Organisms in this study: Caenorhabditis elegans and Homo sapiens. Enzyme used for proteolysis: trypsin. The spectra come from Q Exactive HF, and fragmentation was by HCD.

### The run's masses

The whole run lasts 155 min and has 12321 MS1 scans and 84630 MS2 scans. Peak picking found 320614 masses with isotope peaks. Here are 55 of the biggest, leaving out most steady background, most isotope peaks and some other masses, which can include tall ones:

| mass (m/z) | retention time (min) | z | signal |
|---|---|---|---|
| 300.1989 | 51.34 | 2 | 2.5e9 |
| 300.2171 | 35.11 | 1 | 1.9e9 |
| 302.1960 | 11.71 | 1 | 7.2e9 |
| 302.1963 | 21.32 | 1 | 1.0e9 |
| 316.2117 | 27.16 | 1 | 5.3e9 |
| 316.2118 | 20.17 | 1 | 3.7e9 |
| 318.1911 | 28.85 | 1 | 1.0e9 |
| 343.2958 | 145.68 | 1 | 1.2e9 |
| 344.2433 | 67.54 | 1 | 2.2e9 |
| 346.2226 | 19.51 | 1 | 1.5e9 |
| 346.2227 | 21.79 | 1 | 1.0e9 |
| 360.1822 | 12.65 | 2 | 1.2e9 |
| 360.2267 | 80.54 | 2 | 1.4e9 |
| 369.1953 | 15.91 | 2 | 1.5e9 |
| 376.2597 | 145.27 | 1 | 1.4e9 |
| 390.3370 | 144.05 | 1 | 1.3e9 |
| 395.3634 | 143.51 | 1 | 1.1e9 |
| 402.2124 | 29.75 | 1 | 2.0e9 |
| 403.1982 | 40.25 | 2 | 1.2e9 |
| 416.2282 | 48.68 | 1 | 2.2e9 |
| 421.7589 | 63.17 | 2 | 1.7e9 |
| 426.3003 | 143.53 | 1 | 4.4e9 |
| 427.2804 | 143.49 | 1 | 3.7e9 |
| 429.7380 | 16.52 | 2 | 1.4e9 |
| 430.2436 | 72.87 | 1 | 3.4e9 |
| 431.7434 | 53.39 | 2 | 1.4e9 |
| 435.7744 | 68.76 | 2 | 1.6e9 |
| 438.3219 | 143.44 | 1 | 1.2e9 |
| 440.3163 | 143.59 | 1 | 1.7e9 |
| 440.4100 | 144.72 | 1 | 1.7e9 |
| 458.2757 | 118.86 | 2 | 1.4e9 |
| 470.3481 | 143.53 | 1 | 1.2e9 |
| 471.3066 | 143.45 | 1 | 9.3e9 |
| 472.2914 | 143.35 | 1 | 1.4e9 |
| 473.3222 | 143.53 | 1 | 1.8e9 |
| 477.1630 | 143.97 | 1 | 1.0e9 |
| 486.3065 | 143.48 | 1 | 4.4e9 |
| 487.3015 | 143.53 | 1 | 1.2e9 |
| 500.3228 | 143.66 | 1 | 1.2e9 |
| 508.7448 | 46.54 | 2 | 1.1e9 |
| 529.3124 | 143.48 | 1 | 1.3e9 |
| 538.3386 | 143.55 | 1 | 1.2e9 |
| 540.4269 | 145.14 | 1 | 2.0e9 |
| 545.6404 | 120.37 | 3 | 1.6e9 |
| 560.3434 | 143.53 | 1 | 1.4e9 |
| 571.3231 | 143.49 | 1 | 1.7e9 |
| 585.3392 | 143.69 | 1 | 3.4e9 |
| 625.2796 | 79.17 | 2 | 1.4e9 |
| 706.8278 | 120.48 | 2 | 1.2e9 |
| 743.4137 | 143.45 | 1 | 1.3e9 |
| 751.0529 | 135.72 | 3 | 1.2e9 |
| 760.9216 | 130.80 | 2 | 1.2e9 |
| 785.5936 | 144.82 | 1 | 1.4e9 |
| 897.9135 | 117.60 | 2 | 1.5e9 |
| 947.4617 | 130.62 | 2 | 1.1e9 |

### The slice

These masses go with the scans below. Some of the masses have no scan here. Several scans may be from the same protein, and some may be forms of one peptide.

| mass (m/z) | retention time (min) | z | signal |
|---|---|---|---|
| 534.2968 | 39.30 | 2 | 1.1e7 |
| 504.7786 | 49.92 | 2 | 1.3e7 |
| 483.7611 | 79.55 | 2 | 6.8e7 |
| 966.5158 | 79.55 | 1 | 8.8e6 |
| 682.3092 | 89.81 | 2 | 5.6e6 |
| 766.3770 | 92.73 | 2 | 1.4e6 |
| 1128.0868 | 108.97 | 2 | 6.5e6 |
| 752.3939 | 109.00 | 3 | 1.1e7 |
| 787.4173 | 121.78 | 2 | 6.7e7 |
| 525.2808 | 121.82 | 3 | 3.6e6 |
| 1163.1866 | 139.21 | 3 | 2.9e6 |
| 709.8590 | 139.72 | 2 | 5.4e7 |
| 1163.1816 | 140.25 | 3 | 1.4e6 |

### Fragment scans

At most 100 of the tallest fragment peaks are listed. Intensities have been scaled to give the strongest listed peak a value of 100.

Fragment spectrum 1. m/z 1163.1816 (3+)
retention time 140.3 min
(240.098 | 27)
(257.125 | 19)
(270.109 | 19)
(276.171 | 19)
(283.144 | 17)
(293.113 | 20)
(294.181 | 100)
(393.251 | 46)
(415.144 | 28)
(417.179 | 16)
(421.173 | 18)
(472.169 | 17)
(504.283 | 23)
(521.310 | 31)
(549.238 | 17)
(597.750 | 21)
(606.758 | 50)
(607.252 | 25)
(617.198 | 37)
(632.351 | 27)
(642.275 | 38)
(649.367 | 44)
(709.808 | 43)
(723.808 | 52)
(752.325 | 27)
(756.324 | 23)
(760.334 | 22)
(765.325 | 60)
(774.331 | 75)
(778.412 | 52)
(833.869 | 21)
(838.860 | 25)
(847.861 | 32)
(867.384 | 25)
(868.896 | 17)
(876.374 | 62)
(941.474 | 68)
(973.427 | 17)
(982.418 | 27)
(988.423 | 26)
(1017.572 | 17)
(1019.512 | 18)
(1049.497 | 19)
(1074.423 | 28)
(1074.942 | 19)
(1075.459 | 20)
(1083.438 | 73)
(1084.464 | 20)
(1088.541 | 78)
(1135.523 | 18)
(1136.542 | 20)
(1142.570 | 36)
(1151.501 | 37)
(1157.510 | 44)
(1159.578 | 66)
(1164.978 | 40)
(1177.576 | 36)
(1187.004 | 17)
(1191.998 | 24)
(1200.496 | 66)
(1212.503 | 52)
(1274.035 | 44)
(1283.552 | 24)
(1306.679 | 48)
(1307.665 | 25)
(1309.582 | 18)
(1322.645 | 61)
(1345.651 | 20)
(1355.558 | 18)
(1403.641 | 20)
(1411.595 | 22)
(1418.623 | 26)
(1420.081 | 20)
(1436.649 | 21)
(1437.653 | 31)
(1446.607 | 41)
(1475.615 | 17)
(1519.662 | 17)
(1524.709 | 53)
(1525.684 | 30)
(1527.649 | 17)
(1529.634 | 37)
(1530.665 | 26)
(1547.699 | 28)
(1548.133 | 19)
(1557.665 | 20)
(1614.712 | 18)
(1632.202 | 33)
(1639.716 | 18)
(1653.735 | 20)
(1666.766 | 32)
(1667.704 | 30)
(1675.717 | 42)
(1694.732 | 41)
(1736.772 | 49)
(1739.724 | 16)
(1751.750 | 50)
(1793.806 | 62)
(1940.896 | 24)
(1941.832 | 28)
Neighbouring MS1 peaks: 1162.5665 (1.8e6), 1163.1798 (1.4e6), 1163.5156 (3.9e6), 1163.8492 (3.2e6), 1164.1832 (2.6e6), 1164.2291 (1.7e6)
Fragment annotation:
  294.181 y2
  393.251 y3
  521.310 y4
  649.367 y5
  778.412 y6
  941.474 y7
  1088.541 y8
  1159.578 y9
  1322.645 y10
  1437.653 y11
  1524.709 y12
  1639.716 y13
  1736.772 y14
  868.896 y14^2
  1793.806 y15
  1940.896 y16
  1436.649 y24^2
  1632.202 y28^2
  1675.717 y29^2
  549.238 b10^2
  1212.503 b11
  606.758 b11^2
  1283.552 b12
  642.275 b12^2
  1446.607 b13
  723.808 b13^2
  774.331 b14^2
  1694.732 b15
  847.861 b15^2
  1751.750 b16
  876.374 b16^2
  982.418 b18^2
  1083.438 b20^2
  1164.978 b21^2
  1200.496 b22^2
  1274.035 b23^2
  1355.558 b24^2
  1420.081 b25^2
  1548.133 b27^2
  276.171 y2-H2O
  504.283 y4-NH3
  632.351 y5-NH3
  1142.570 y9-NH3
  1187.004 y20-H2O^2
  597.750 b11-H2O^2
  1529.634 b14-H2O
  765.325 b14-H2O^2
  838.860 b15-H2O^2
  867.384 b16-H2O^2
  973.427 b18-H2O^2
  1074.423 b20-H2O^2
  1074.942 b20-NH3^2
  1191.998 b22-NH3^2
  1475.615 b26-NH3^2
  1157.510 parent-NH3^3
  257.125 QQ internal
  270.109 GPD internal
  293.113 YE internal
  415.144 PDSD internal
  417.179 FGPD internal
  421.173 YEQ internal
ID: HSSSGC[Carbamidomethyl]PN[Deamidated]RIDAYTFGPDSDYAFYEQQVFK, very low, 35%; or none of these, medium, 65%
Source protein: Uncharacterized protein (CELE_W01F3.2, O62390), if the peptide is right

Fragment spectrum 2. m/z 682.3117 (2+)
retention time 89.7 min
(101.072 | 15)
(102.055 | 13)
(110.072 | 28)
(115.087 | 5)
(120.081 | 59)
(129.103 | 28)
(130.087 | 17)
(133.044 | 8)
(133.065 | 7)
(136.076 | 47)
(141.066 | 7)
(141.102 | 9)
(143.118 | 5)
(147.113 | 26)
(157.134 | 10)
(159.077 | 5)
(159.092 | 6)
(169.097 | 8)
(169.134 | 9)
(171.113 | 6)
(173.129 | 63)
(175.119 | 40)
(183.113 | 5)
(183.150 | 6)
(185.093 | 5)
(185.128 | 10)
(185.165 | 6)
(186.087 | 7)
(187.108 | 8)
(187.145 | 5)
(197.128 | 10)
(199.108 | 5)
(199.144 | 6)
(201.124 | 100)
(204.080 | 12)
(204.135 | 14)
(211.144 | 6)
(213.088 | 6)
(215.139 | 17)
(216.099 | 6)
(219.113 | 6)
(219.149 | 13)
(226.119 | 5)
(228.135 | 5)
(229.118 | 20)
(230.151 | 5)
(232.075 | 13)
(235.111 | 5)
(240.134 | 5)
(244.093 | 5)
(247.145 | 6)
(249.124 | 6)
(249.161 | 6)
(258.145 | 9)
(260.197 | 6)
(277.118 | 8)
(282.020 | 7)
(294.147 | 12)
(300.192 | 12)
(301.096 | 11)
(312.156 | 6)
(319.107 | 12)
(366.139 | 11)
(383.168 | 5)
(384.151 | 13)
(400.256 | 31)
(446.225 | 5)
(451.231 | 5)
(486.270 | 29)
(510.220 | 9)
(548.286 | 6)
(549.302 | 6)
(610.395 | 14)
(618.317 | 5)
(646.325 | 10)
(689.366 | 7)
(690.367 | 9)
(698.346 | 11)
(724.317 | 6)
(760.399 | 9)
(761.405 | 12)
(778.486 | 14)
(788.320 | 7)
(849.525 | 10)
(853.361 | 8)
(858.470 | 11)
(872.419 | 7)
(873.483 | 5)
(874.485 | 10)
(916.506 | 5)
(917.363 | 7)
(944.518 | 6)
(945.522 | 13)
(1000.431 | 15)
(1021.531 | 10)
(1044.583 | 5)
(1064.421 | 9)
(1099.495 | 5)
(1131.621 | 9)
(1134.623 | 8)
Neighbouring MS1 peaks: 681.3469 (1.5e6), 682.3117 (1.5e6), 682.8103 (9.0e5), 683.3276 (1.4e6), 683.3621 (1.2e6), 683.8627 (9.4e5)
Fragment annotation:
  147.113 y1
  294.147 y2
  510.220 y4
  788.320 y6
  917.363 y7
  1064.421 y8
  201.124 b2
  300.192 b3
  129.103 y1-H2O
  130.087 y1-NH3
  230.151 y2-CH4SO
  277.118 y2-NH3
  446.225 y4-CH4SO
  724.317 y6-CH4SO
  853.361 y7-CH4SO
  1000.431 y8-CH4SO
  1099.495 y9-CH4SO
  183.113 b2-H2O
  173.129 a2
  102.055 immonium E
  120.081 immonium F
  136.076 immonium Y
ID: SLVFEYDSEM[Oxidation]K, high, 99%
Source protein: Uncharacterized protein (CELE_W01F3.2, O62390)

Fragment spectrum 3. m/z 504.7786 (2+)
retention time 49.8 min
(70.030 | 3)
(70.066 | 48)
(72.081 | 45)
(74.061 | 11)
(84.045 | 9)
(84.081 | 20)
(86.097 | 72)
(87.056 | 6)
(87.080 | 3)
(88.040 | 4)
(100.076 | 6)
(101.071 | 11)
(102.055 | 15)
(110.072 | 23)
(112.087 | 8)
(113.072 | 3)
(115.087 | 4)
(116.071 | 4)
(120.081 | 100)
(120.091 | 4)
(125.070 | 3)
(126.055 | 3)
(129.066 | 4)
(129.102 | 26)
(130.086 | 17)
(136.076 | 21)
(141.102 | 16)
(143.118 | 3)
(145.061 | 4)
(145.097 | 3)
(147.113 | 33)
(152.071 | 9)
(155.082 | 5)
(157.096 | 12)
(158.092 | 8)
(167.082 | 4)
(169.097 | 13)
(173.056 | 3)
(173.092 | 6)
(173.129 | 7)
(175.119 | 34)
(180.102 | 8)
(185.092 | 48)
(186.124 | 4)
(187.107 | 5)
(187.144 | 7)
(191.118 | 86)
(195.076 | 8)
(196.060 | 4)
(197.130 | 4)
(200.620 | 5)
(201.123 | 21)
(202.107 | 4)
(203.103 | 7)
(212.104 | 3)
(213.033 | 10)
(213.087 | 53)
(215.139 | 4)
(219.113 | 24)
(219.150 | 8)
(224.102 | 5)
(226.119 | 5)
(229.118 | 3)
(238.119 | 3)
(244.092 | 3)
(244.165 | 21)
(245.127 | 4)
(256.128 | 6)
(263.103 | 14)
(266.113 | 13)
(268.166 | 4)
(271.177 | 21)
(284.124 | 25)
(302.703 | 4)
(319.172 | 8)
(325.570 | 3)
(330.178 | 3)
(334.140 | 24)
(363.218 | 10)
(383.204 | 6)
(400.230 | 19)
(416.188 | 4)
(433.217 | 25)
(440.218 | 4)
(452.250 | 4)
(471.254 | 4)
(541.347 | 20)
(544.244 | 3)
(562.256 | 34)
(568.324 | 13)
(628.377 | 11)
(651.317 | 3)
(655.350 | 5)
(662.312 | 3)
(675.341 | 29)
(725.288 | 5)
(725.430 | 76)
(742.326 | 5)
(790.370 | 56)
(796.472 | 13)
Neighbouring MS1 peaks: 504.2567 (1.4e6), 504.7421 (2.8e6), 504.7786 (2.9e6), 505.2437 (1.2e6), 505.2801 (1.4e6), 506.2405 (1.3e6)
Fragment annotation:
  175.119 y1
  541.347 y5
  271.177 y5^2
  628.377 y6
  725.430 y7
  363.218 y7^2
  796.472 y8
  213.087 b2
  284.124 b3
  158.092 y1-NH3
  195.076 b2-H2O
  266.113 b3-H2O
  88.040 a1
  185.092 a2
  256.128 a3
  268.166 PAV internal
  452.250 PSPAV internal
  70.066 immonium P
  72.081 immonium V
  112.087 immonium R-NH3
ID: DPAPSPAVVR, fairly high, 95%
Source protein: Importin subunit alpha-3 (ima-3, Q19969)

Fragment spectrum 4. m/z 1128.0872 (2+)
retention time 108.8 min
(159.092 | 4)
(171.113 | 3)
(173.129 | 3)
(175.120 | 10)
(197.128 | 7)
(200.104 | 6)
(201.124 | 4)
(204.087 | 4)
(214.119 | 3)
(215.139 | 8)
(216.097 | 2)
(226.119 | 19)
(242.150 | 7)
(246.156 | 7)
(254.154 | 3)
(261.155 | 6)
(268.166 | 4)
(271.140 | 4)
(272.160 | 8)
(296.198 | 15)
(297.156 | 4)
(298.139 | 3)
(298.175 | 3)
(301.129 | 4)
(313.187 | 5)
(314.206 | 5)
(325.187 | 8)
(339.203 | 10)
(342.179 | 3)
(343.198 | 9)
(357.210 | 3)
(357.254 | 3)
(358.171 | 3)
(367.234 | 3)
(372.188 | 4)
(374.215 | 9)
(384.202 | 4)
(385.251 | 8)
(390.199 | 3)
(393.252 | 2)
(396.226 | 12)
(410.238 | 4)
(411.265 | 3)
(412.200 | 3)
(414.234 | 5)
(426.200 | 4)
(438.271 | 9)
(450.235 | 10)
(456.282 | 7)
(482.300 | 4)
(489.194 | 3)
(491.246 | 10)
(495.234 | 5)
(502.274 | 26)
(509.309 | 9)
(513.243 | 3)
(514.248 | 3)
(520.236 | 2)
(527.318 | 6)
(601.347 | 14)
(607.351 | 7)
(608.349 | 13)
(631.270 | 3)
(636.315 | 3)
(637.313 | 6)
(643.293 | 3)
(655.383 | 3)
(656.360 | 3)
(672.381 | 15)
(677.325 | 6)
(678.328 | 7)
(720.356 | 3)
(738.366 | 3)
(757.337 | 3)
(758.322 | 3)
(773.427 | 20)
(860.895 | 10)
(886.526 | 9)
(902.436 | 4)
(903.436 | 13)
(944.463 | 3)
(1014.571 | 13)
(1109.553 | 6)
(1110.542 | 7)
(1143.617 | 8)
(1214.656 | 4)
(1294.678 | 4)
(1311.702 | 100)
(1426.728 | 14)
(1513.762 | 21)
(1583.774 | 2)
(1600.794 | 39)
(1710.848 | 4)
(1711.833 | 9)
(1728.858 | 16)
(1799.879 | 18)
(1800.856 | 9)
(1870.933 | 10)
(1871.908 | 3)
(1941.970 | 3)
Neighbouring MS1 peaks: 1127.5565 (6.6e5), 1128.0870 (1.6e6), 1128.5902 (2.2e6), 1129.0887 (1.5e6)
Fragment annotation:
  175.120 y1
  246.156 y2
  374.215 y3
  502.274 y4
  601.347 y5
  672.381 y6
  773.427 y7
  886.526 y8
  1014.571 y9
  1143.617 y10
  1214.656 y11
  1311.702 y12
  656.360 y12^2
  1426.728 y13
  1513.762 y14
  1600.794 y15
  1728.858 y16
  1799.879 y17
  1870.933 y18
  1941.970 y19
  215.139 b2
  314.206 b3
  385.251 b4
  456.282 b5
  527.318 b6
  655.383 b7
  944.463 b10
  1583.774 b16
  1294.678 y12-NH3
  1710.848 y16-H2O
  1711.833 y16-NH3
  197.128 b2-H2O
  296.198 b3-H2O
  367.234 b4-H2O
  438.271 b5-H2O
  509.309 b6-H2O
  171.113 VA internal
  173.129 TV-CO internal
  200.104 AQ internal
  201.124 TV internal
  214.119 AAA internal
  216.097 QS internal
  242.150 QL internal
  271.140 AAQ internal
  272.160 TVA internal
  298.139 PAE internal
  313.187 VAAA internal
  325.187 QLT-H2O internal
  342.179 AAAQ internal
  343.198 QLT internal
  358.171 AAQS internal
  414.234 QLTA internal
  426.200 PAEQ internal
ID: LTVAAAQSSDPAEQLTAVQQAR, high, 99%
Source protein: Importin subunit alpha-3 (ima-3, Q19969)

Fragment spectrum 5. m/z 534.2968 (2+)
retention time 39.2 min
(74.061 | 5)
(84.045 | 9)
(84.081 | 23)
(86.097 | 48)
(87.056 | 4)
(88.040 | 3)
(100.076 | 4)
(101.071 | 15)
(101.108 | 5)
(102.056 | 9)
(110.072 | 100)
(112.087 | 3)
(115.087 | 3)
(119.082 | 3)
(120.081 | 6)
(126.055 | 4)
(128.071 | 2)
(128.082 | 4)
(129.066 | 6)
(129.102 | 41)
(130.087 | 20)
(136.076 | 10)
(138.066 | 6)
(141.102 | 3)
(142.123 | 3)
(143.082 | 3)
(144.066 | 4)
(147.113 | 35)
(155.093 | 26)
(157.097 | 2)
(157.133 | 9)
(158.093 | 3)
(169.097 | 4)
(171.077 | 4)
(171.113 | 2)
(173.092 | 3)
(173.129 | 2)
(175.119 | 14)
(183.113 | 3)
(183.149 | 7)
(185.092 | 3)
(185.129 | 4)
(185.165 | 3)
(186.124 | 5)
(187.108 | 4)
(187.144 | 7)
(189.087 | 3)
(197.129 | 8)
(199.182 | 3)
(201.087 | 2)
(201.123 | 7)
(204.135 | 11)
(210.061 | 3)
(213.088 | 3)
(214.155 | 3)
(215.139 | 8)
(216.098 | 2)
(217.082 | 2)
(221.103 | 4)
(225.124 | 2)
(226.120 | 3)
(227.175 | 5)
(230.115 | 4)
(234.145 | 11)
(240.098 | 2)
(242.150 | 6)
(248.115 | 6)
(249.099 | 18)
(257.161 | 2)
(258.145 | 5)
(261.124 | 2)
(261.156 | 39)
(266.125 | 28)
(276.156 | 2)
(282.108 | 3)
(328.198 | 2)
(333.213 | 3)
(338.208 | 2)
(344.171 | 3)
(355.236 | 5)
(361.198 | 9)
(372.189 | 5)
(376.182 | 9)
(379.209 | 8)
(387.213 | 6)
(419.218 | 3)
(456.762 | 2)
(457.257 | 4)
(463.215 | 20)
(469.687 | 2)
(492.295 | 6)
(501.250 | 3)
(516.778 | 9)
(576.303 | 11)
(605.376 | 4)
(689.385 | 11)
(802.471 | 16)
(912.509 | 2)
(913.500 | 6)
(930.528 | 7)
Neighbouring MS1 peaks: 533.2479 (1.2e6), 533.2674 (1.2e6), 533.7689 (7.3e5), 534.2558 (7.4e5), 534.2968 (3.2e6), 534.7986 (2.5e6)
Fragment annotation:
  147.113 y1
  204.135 y2
  261.156 y3
  376.182 y4
  463.215 y5
  576.303 y6
  689.385 y7
  802.471 y8
  930.528 y9
  266.125 b2
  379.209 b3
  492.295 b4
  605.376 b5
  129.102 y1-H2O
  130.087 y1-NH3
  186.124 y2-H2O
  187.108 y2-NH3
  912.509 y9-H2O
  913.500 y9-NH3
  456.762 y9-H2O^2
  457.257 y9-NH3^2
  248.115 b2-H2O
  249.099 b2-NH3
  361.198 b3-H2O
  173.129 LS-CO internal
  183.113 LS-H2O internal
  199.182 LL-CO internal
  201.123 LS internal
  214.155 QL-CO internal
  227.175 LL internal
  242.150 QL internal
  355.236 QLL internal
  84.045 immonium Q-NH3
  84.081 immonium K-NH3
  86.097 immonium L/I
  101.071 immonium Q
  101.108 immonium K
  110.072 immonium H
ID: HQLLLSN[Deamidated]GGK, high, 99%
Source protein: Uncharacterized protein (CELE_W01F3.2, O62390)

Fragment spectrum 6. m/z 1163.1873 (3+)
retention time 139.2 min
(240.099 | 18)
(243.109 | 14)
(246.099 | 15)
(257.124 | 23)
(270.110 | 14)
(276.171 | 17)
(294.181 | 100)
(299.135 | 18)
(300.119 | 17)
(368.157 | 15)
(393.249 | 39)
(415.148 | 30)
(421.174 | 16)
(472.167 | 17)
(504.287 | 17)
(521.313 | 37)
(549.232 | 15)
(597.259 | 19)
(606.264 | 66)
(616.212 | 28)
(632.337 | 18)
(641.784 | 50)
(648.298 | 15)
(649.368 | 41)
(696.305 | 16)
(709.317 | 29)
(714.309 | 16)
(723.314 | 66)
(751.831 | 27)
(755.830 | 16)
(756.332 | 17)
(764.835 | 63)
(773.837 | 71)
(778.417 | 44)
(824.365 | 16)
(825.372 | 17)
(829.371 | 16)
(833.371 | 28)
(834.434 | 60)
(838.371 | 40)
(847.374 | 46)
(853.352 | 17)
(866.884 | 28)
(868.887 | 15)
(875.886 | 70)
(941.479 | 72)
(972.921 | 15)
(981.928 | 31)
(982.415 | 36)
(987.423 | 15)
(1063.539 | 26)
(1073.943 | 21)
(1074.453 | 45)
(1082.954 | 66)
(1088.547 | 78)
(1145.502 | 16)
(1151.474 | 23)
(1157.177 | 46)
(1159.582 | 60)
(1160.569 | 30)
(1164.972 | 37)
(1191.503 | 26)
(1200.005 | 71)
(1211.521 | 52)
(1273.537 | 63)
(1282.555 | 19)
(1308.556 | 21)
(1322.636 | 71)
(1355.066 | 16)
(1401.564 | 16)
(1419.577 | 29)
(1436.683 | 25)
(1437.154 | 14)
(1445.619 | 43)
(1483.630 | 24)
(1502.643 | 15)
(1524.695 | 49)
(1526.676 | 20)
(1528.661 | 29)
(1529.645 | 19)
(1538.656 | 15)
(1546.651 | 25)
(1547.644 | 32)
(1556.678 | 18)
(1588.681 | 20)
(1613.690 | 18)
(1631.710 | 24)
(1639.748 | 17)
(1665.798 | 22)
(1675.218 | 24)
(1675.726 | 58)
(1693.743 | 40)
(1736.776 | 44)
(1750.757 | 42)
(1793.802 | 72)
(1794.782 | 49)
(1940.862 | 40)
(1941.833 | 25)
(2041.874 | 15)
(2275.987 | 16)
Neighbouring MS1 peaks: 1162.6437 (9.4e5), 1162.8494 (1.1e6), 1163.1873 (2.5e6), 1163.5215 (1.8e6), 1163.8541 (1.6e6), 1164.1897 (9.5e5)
Fragment annotation:
  294.181 y2
  393.249 y3
  521.313 y4
  649.368 y5
  778.417 y6
  941.479 y7
  1088.547 y8
  1159.582 y9
  1322.636 y10
  1524.695 y12
  1639.748 y13
  1736.776 y14
  868.887 y14^2
  1793.802 y15
  1940.862 y16
  2275.987 y19
  1631.710 y28^2
  1675.218 y29^2
  616.212 b6
  1211.521 b11
  606.264 b11^2
  1282.555 b12
  641.784 b12^2
  1445.619 b13
  723.314 b13^2
  1546.651 b14
  773.837 b14^2
  1693.743 b15
  847.374 b15^2
  1750.757 b16
  875.886 b16^2
  981.928 b18^2
  1082.954 b20^2
  1200.005 b22^2
  1273.537 b23^2
  1355.066 b24^2
  1419.577 b25^2
  1483.630 b26^2
  1547.644 b27^2
  276.171 y2-H2O
  504.287 y4-NH3
  632.337 y5-NH3
  597.259 b11-H2O^2
  714.309 b13-H2O^2
  1528.661 b14-H2O
  1529.645 b14-NH3
  764.835 b14-H2O^2
  1675.726 b15-H2O
  838.371 b15-H2O^2
  866.884 b16-H2O^2
  972.921 b18-H2O^2
  1073.943 b20-H2O^2
  1074.453 b20-NH3^2
  1191.503 b22-NH3^2
  1538.656 b27-H2O^2
  1588.681 b28-NH3^2
  1157.177 parent-NH3^3
  257.124 QQ internal
  270.110 GPD internal
  300.119 PDS internal
  415.148 PDSD internal
  421.174 YEQ internal
  549.232 YEQQ internal
ID: HSSSGC[Carbamidomethyl]PNRIDAYTFGPDSDYAFYEQQVFK isolated at M+1, high, 99%
Source protein: Uncharacterized protein (CELE_W01F3.2, O62390)

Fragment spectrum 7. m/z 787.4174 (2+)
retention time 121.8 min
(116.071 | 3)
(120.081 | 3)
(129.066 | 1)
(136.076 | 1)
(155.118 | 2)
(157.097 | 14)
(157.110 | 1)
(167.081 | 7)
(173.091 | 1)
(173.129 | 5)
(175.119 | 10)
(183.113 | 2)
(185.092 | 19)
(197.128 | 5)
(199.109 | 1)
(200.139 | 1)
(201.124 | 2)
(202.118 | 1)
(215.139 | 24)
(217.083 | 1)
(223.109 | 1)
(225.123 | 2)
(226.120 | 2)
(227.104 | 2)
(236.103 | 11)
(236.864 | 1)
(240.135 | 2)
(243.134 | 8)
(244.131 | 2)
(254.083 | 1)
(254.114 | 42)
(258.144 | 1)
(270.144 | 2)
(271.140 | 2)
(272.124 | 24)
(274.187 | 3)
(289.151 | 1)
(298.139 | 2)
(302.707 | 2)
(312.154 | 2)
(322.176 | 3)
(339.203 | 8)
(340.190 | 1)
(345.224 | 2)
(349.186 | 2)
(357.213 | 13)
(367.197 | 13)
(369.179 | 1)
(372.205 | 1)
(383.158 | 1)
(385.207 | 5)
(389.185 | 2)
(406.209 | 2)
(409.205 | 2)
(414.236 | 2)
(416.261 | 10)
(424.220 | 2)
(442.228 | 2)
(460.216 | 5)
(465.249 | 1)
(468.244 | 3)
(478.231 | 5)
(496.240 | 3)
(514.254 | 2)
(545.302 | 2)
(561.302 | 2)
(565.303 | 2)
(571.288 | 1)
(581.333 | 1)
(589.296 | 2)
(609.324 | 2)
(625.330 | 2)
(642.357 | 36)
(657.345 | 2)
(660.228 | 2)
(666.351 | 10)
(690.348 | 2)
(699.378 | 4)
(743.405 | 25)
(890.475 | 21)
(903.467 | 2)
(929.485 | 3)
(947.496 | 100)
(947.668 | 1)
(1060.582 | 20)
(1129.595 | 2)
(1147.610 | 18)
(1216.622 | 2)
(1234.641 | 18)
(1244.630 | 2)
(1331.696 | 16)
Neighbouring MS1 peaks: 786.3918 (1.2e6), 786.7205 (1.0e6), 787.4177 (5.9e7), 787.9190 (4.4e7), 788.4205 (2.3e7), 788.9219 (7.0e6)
Fragment annotation:
  175.119 y1
  274.187 y2
  345.224 y3
  416.261 y4
  545.302 y5
  642.357 y6
  743.405 y7
  372.205 y7^2
  890.475 y8
  947.496 y9
  1060.582 y10
  1147.610 y11
  1234.641 y12
  1331.696 y13
  666.351 y13^2
  243.134 b2
  340.190 b3
  514.254 b5
  157.110 y1-H2O
  625.330 y6-NH3
  929.485 y9-H2O
  465.249 y9-H2O^2
  1129.595 y11-H2O
  565.303 y11-H2O^2
  1216.622 y12-H2O
  657.345 y13-H2O^2
  225.123 b2-H2O
  322.176 b3-H2O
  409.205 b4-H2O
  496.240 b5-H2O
  609.324 b6-H2O
  215.139 a2
  157.097 PS-CO internal
  167.081 PS-H2O internal
  173.129 SI-CO internal
  183.113 SI-H2O internal
  185.092 PS internal
  199.109 TP internal
  201.124 SI internal
  227.104 PE internal
  240.135 SIG-H2O internal
  254.114 PSS-H2O internal
  258.144 SIG internal
  272.124 PSS internal
  298.139 PEA internal
  369.179 PEAA internal
  385.207 LPSS internal
  442.228 PSSIG internal
  468.244 PEAAV internal
  589.296 PSSIGF internal
  120.081 immonium F
ID: ELPSSIGFTPEAAVR, high, 99%
Source protein: Uncharacterized protein (CELE_W01F3.2, O62390)

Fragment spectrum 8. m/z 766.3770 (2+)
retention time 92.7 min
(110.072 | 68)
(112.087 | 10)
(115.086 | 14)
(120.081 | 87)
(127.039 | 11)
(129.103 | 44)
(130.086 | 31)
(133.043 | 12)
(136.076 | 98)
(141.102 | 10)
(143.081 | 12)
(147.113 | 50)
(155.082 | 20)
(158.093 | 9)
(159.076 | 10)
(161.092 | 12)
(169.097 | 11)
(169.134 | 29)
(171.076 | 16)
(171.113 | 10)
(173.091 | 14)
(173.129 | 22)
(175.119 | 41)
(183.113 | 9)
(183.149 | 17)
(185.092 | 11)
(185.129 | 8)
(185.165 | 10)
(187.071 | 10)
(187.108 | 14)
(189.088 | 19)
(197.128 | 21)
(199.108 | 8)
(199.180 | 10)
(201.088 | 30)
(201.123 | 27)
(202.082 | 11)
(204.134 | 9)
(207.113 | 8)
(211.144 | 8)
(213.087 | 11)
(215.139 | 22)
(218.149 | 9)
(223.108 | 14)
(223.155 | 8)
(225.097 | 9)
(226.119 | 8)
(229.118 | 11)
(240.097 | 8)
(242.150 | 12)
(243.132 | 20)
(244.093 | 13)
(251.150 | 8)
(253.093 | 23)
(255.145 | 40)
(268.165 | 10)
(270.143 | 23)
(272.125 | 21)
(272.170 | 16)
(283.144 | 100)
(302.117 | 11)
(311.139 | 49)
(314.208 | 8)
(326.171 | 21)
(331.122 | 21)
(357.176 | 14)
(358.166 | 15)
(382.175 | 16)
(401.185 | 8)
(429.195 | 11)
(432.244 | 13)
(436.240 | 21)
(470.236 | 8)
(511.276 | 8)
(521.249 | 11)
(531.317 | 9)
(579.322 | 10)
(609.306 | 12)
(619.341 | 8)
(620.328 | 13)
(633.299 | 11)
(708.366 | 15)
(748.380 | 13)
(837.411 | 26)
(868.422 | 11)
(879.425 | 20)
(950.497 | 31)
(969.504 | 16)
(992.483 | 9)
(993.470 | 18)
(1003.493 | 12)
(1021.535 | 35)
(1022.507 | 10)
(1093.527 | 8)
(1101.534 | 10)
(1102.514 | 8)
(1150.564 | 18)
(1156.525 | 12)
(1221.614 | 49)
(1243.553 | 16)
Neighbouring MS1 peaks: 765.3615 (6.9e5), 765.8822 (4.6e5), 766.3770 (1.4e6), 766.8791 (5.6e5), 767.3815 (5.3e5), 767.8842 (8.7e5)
Fragment annotation:
  147.113 y1
  579.322 y4
  708.366 y5
  837.411 y6
  950.497 y7
  1021.535 y8
  511.276 y8^2
  1150.564 y9
  1221.614 y10
  311.139 b2
  382.175 b3
  129.103 y1-H2O
  130.086 y1-NH3
  283.144 a2
  272.125 AEA internal
  112.087 immonium R-NH3
  120.081 immonium F
  136.076 immonium Y
ID: FYAEALEEERFK, high, 99%
Source protein: Transmembrane and coiled-coil domains protein 2 (C15H9.4, Q18025)

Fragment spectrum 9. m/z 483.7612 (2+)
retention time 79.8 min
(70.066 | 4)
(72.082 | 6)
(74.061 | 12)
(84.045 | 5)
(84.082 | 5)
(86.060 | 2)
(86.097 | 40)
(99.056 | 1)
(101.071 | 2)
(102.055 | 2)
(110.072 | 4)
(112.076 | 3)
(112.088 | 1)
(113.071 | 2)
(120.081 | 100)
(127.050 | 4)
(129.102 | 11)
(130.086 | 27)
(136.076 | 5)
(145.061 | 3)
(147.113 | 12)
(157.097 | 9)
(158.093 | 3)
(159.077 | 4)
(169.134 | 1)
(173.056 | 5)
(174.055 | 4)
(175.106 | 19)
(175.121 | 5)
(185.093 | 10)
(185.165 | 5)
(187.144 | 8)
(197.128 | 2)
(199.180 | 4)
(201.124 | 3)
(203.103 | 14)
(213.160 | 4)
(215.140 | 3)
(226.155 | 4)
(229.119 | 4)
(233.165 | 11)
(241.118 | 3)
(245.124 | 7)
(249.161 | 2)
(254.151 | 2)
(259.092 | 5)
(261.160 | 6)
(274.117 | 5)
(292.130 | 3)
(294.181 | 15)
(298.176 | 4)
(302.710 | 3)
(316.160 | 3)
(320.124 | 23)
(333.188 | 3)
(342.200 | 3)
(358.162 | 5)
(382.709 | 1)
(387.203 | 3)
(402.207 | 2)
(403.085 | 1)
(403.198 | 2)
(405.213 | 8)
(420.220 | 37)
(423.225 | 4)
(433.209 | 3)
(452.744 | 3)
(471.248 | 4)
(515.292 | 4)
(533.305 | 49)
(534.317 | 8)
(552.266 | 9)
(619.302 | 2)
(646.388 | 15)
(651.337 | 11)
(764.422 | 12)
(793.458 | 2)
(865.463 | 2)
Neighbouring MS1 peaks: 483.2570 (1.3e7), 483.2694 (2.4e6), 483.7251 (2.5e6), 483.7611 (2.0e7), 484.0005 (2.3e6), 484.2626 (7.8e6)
Fragment annotation:
  147.113 y1
  294.181 y2
  423.225 y3
  552.266 y4
  651.337 y5
  764.422 y6
  382.709 y6^2
  865.463 y7
  203.103 b2
  129.102 y1-H2O
  130.086 y1-NH3
  405.213 y3-H2O
  185.093 b2-H2O
  298.176 b3-H2O
  74.061 a1
  175.106 a2
  185.165 LV-CO internal
  187.144 TL-CO internal
  197.128 TL-H2O internal
  201.124 VE-CO internal
  213.160 LV internal
  215.140 TL internal
  229.119 VE internal
  259.092 EE internal
  342.200 LVE internal
  358.162 VEE internal
  471.248 LVEE internal
  72.082 immonium V
  84.045 immonium E-H2O
  84.082 immonium K-NH3
  86.097 immonium L/I
  102.055 immonium E
  120.081 immonium F
ID: TTLVEEFK, high, 99%
Source protein: Uncharacterized protein (CELE_W01F3.2, O62390)

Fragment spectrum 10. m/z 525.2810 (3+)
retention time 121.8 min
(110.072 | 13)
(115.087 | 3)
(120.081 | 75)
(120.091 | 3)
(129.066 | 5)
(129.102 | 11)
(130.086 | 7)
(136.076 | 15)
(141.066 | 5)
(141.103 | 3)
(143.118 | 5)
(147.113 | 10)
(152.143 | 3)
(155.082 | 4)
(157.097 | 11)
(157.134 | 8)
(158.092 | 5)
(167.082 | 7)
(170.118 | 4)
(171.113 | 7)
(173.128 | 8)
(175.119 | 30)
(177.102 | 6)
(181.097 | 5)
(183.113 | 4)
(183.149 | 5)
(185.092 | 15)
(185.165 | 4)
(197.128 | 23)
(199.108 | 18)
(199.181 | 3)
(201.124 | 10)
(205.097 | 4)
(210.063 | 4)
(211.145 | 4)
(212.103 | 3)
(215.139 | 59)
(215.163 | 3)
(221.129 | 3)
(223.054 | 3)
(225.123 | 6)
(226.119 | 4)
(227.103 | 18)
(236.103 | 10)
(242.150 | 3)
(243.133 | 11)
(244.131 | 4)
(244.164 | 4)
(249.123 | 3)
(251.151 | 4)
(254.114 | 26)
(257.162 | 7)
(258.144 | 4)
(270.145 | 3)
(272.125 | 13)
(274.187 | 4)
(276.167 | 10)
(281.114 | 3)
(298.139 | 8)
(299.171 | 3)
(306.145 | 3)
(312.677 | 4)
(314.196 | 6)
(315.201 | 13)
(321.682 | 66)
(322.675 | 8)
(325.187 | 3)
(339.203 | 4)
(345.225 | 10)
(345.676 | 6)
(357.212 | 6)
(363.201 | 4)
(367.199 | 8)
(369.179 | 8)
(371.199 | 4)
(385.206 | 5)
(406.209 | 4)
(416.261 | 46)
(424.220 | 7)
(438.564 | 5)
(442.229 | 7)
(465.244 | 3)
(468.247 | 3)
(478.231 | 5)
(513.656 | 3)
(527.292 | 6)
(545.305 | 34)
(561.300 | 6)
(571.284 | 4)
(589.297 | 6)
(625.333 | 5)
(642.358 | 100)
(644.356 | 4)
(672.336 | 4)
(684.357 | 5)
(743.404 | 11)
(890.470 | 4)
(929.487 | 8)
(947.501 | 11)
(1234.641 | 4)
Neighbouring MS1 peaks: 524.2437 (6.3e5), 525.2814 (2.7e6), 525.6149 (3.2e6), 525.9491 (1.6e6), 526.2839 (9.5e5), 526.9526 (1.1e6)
The same neutral mass as scan 7, in a different charge state and at about the same time. Shared peaks include that scan's y3, y4, y5, y6, y7, y8, y9 and y12.
Fragment annotation:
  175.119 y1
  274.187 y2
  345.225 y3
  416.261 y4
  545.305 y5
  642.358 y6
  321.682 y6^2
  743.404 y7
  890.470 y8
  947.501 y9
  1234.641 y12
  243.133 b2
  684.357 b7
  158.092 y1-NH3
  257.162 y2-NH3
  527.292 y5-H2O
  625.333 y6-NH3
  312.677 y6-H2O^2
  363.201 y7-H2O^2
  929.487 y9-H2O
  465.244 y9-H2O^2
  225.123 b2-H2O
  215.139 a2
  143.118 IG-CO internal
  157.097 PS-CO internal
  167.082 PS-H2O internal
  171.113 IG internal
  173.128 SI-CO internal
  177.102 GF-CO internal
  181.097 TP-H2O internal
  183.113 SI-H2O internal
  183.149 LP-CO internal
  185.092 PS internal
  199.108 TP internal
  201.124 SI internal
  205.097 GF internal
  211.145 LP internal
  221.129 FT-CO internal
  227.103 PE internal
  242.150 AAV internal
  249.123 FT internal
  254.114 PSS-H2O internal
  258.144 SIG internal
  272.125 PSS internal
  298.139 PEA internal
  306.145 GFT internal
  369.179 PEAA internal
  385.206 LPSS internal
  442.229 PSSIG internal
  468.247 PEAAV internal
  589.297 PSSIGF internal
  120.081 immonium F
ID: ELPSSIGFTPEAAVR, high, 99%
Source protein: Uncharacterized protein (CELE_W01F3.2, O62390)

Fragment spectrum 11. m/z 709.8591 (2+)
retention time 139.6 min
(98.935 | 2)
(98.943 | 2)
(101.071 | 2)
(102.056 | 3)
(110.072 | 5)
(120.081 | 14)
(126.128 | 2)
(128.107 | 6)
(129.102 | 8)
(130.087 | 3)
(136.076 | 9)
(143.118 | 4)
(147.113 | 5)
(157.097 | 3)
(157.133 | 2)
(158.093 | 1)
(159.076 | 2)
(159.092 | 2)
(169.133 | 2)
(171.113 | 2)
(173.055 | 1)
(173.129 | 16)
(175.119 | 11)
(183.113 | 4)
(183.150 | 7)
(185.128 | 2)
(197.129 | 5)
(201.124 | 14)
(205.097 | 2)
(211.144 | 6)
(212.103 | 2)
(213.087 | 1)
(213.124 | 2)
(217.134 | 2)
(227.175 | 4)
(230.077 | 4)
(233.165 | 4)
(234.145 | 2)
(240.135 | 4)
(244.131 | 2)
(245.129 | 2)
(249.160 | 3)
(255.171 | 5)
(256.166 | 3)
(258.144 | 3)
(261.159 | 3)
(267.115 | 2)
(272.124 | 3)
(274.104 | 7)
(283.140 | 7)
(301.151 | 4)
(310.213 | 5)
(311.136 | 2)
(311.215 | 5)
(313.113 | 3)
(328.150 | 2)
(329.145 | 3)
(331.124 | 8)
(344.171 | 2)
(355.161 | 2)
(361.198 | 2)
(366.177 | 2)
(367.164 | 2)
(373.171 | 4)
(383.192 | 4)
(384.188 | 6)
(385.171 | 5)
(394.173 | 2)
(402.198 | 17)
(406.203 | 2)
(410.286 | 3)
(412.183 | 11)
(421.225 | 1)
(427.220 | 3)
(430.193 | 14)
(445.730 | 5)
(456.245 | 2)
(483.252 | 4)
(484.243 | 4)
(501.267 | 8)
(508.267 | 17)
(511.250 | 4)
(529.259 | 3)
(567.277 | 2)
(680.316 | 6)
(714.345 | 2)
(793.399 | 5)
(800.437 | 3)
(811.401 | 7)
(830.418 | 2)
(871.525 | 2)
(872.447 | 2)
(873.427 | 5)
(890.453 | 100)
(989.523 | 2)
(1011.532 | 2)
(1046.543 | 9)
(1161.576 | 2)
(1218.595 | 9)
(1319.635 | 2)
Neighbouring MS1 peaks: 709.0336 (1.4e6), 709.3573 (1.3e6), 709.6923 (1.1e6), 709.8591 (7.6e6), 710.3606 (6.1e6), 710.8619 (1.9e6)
Fragment annotation:
  175.119 y1
  361.198 y2
  508.267 y3
  680.316 y5
  793.399 y6
  890.453 y7
  445.730 y7^2
  989.523 y8
  1046.543 y9
  1161.576 y10
  1218.595 y11
  1319.635 y12
  201.124 b2
  258.144 b3
  373.171 b4
  430.193 b5
  529.259 b6
  158.093 y1-NH3
  344.171 y2-NH3
  872.447 y7-H2O
  873.427 y7-NH3
  183.113 b2-H2O
  240.135 b3-H2O
  355.161 b4-H2O
  412.183 b5-H2O
  511.250 b6-H2O
  173.129 a2
  402.198 a5
  501.267 a6
  129.102 GV-CO internal
  143.118 LG-CO internal
  157.097 GV internal
  159.076 TG internal
  169.133 VP-CO internal
  171.113 LG internal
  173.055 GD internal
  183.150 PL-CO internal
  197.129 VP internal
  211.144 PL internal
  230.077 GDG internal
  272.124 DGV internal
  274.104 TGD internal
  310.213 VPL internal
  329.145 GDGV internal
  331.124 TGDG internal
  383.192 PLGD internal
  120.081 immonium F
  159.092 immonium W
ID: VTGDGVPLGDFWR, high, 99%
Source protein: Uncharacterized protein (CELE_W01F3.2, O62390)

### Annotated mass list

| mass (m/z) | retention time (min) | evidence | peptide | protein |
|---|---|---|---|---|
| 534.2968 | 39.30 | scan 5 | HQLLLSN[Deamidated]GGK | Uncharacterized protein (O62390) |
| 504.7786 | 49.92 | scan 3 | DPAPSPAVVR | ima-3 |
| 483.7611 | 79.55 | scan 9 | TTLVEEFK | Uncharacterized protein (O62390) |
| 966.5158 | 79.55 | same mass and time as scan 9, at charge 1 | TTLVEEFK | Uncharacterized protein (O62390) |
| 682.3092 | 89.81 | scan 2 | SLVFEYDSEM[Oxidation]K | Uncharacterized protein (O62390) |
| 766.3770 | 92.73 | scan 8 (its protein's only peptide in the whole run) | FYAEALEEERFK | C15H9.4 (rests on one peptide) |
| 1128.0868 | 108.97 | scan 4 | LTVAAAQSSDPAEQLTAVQQAR | ima-3 |
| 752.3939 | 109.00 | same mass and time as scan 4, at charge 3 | LTVAAAQSSDPAEQLTAVQQAR | ima-3 |
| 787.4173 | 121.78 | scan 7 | ELPSSIGFTPEAAVR | Uncharacterized protein (O62390) |
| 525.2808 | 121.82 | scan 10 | ELPSSIGFTPEAAVR | Uncharacterized protein (O62390) |
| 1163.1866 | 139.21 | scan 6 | HSSSGC[Carbamidomethyl]PNRIDAYTFGPDSDYAFYEQQVFK isolated at M+1 | Uncharacterized protein (O62390) |
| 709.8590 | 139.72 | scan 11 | VTGDGVPLGDFWR | Uncharacterized protein (O62390) |
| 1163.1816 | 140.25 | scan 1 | HSSSGC[Carbamidomethyl]PN[Deamidated]RIDAYTFGPDSDYAFYEQQVFK (only a guess) | Uncharacterized protein (O62390), if the peptide is right |

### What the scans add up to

- Scans 2, 5, 6, 7, 9, 10 and 11: 6 peptides of Uncharacterized protein (CELE_W01F3.2, O62390). These scans cover residues 116-145, 155-162, 208-222, 227-236, 282-292 and 294-306 of its 307 residues. Scan 1 may belong here too.
- Scans 3 and 4: 2 peptides of Importin subunit alpha-3 (ima-3, Q19969). These scans cover residues 69-90 and 225-234 of its 514 residues.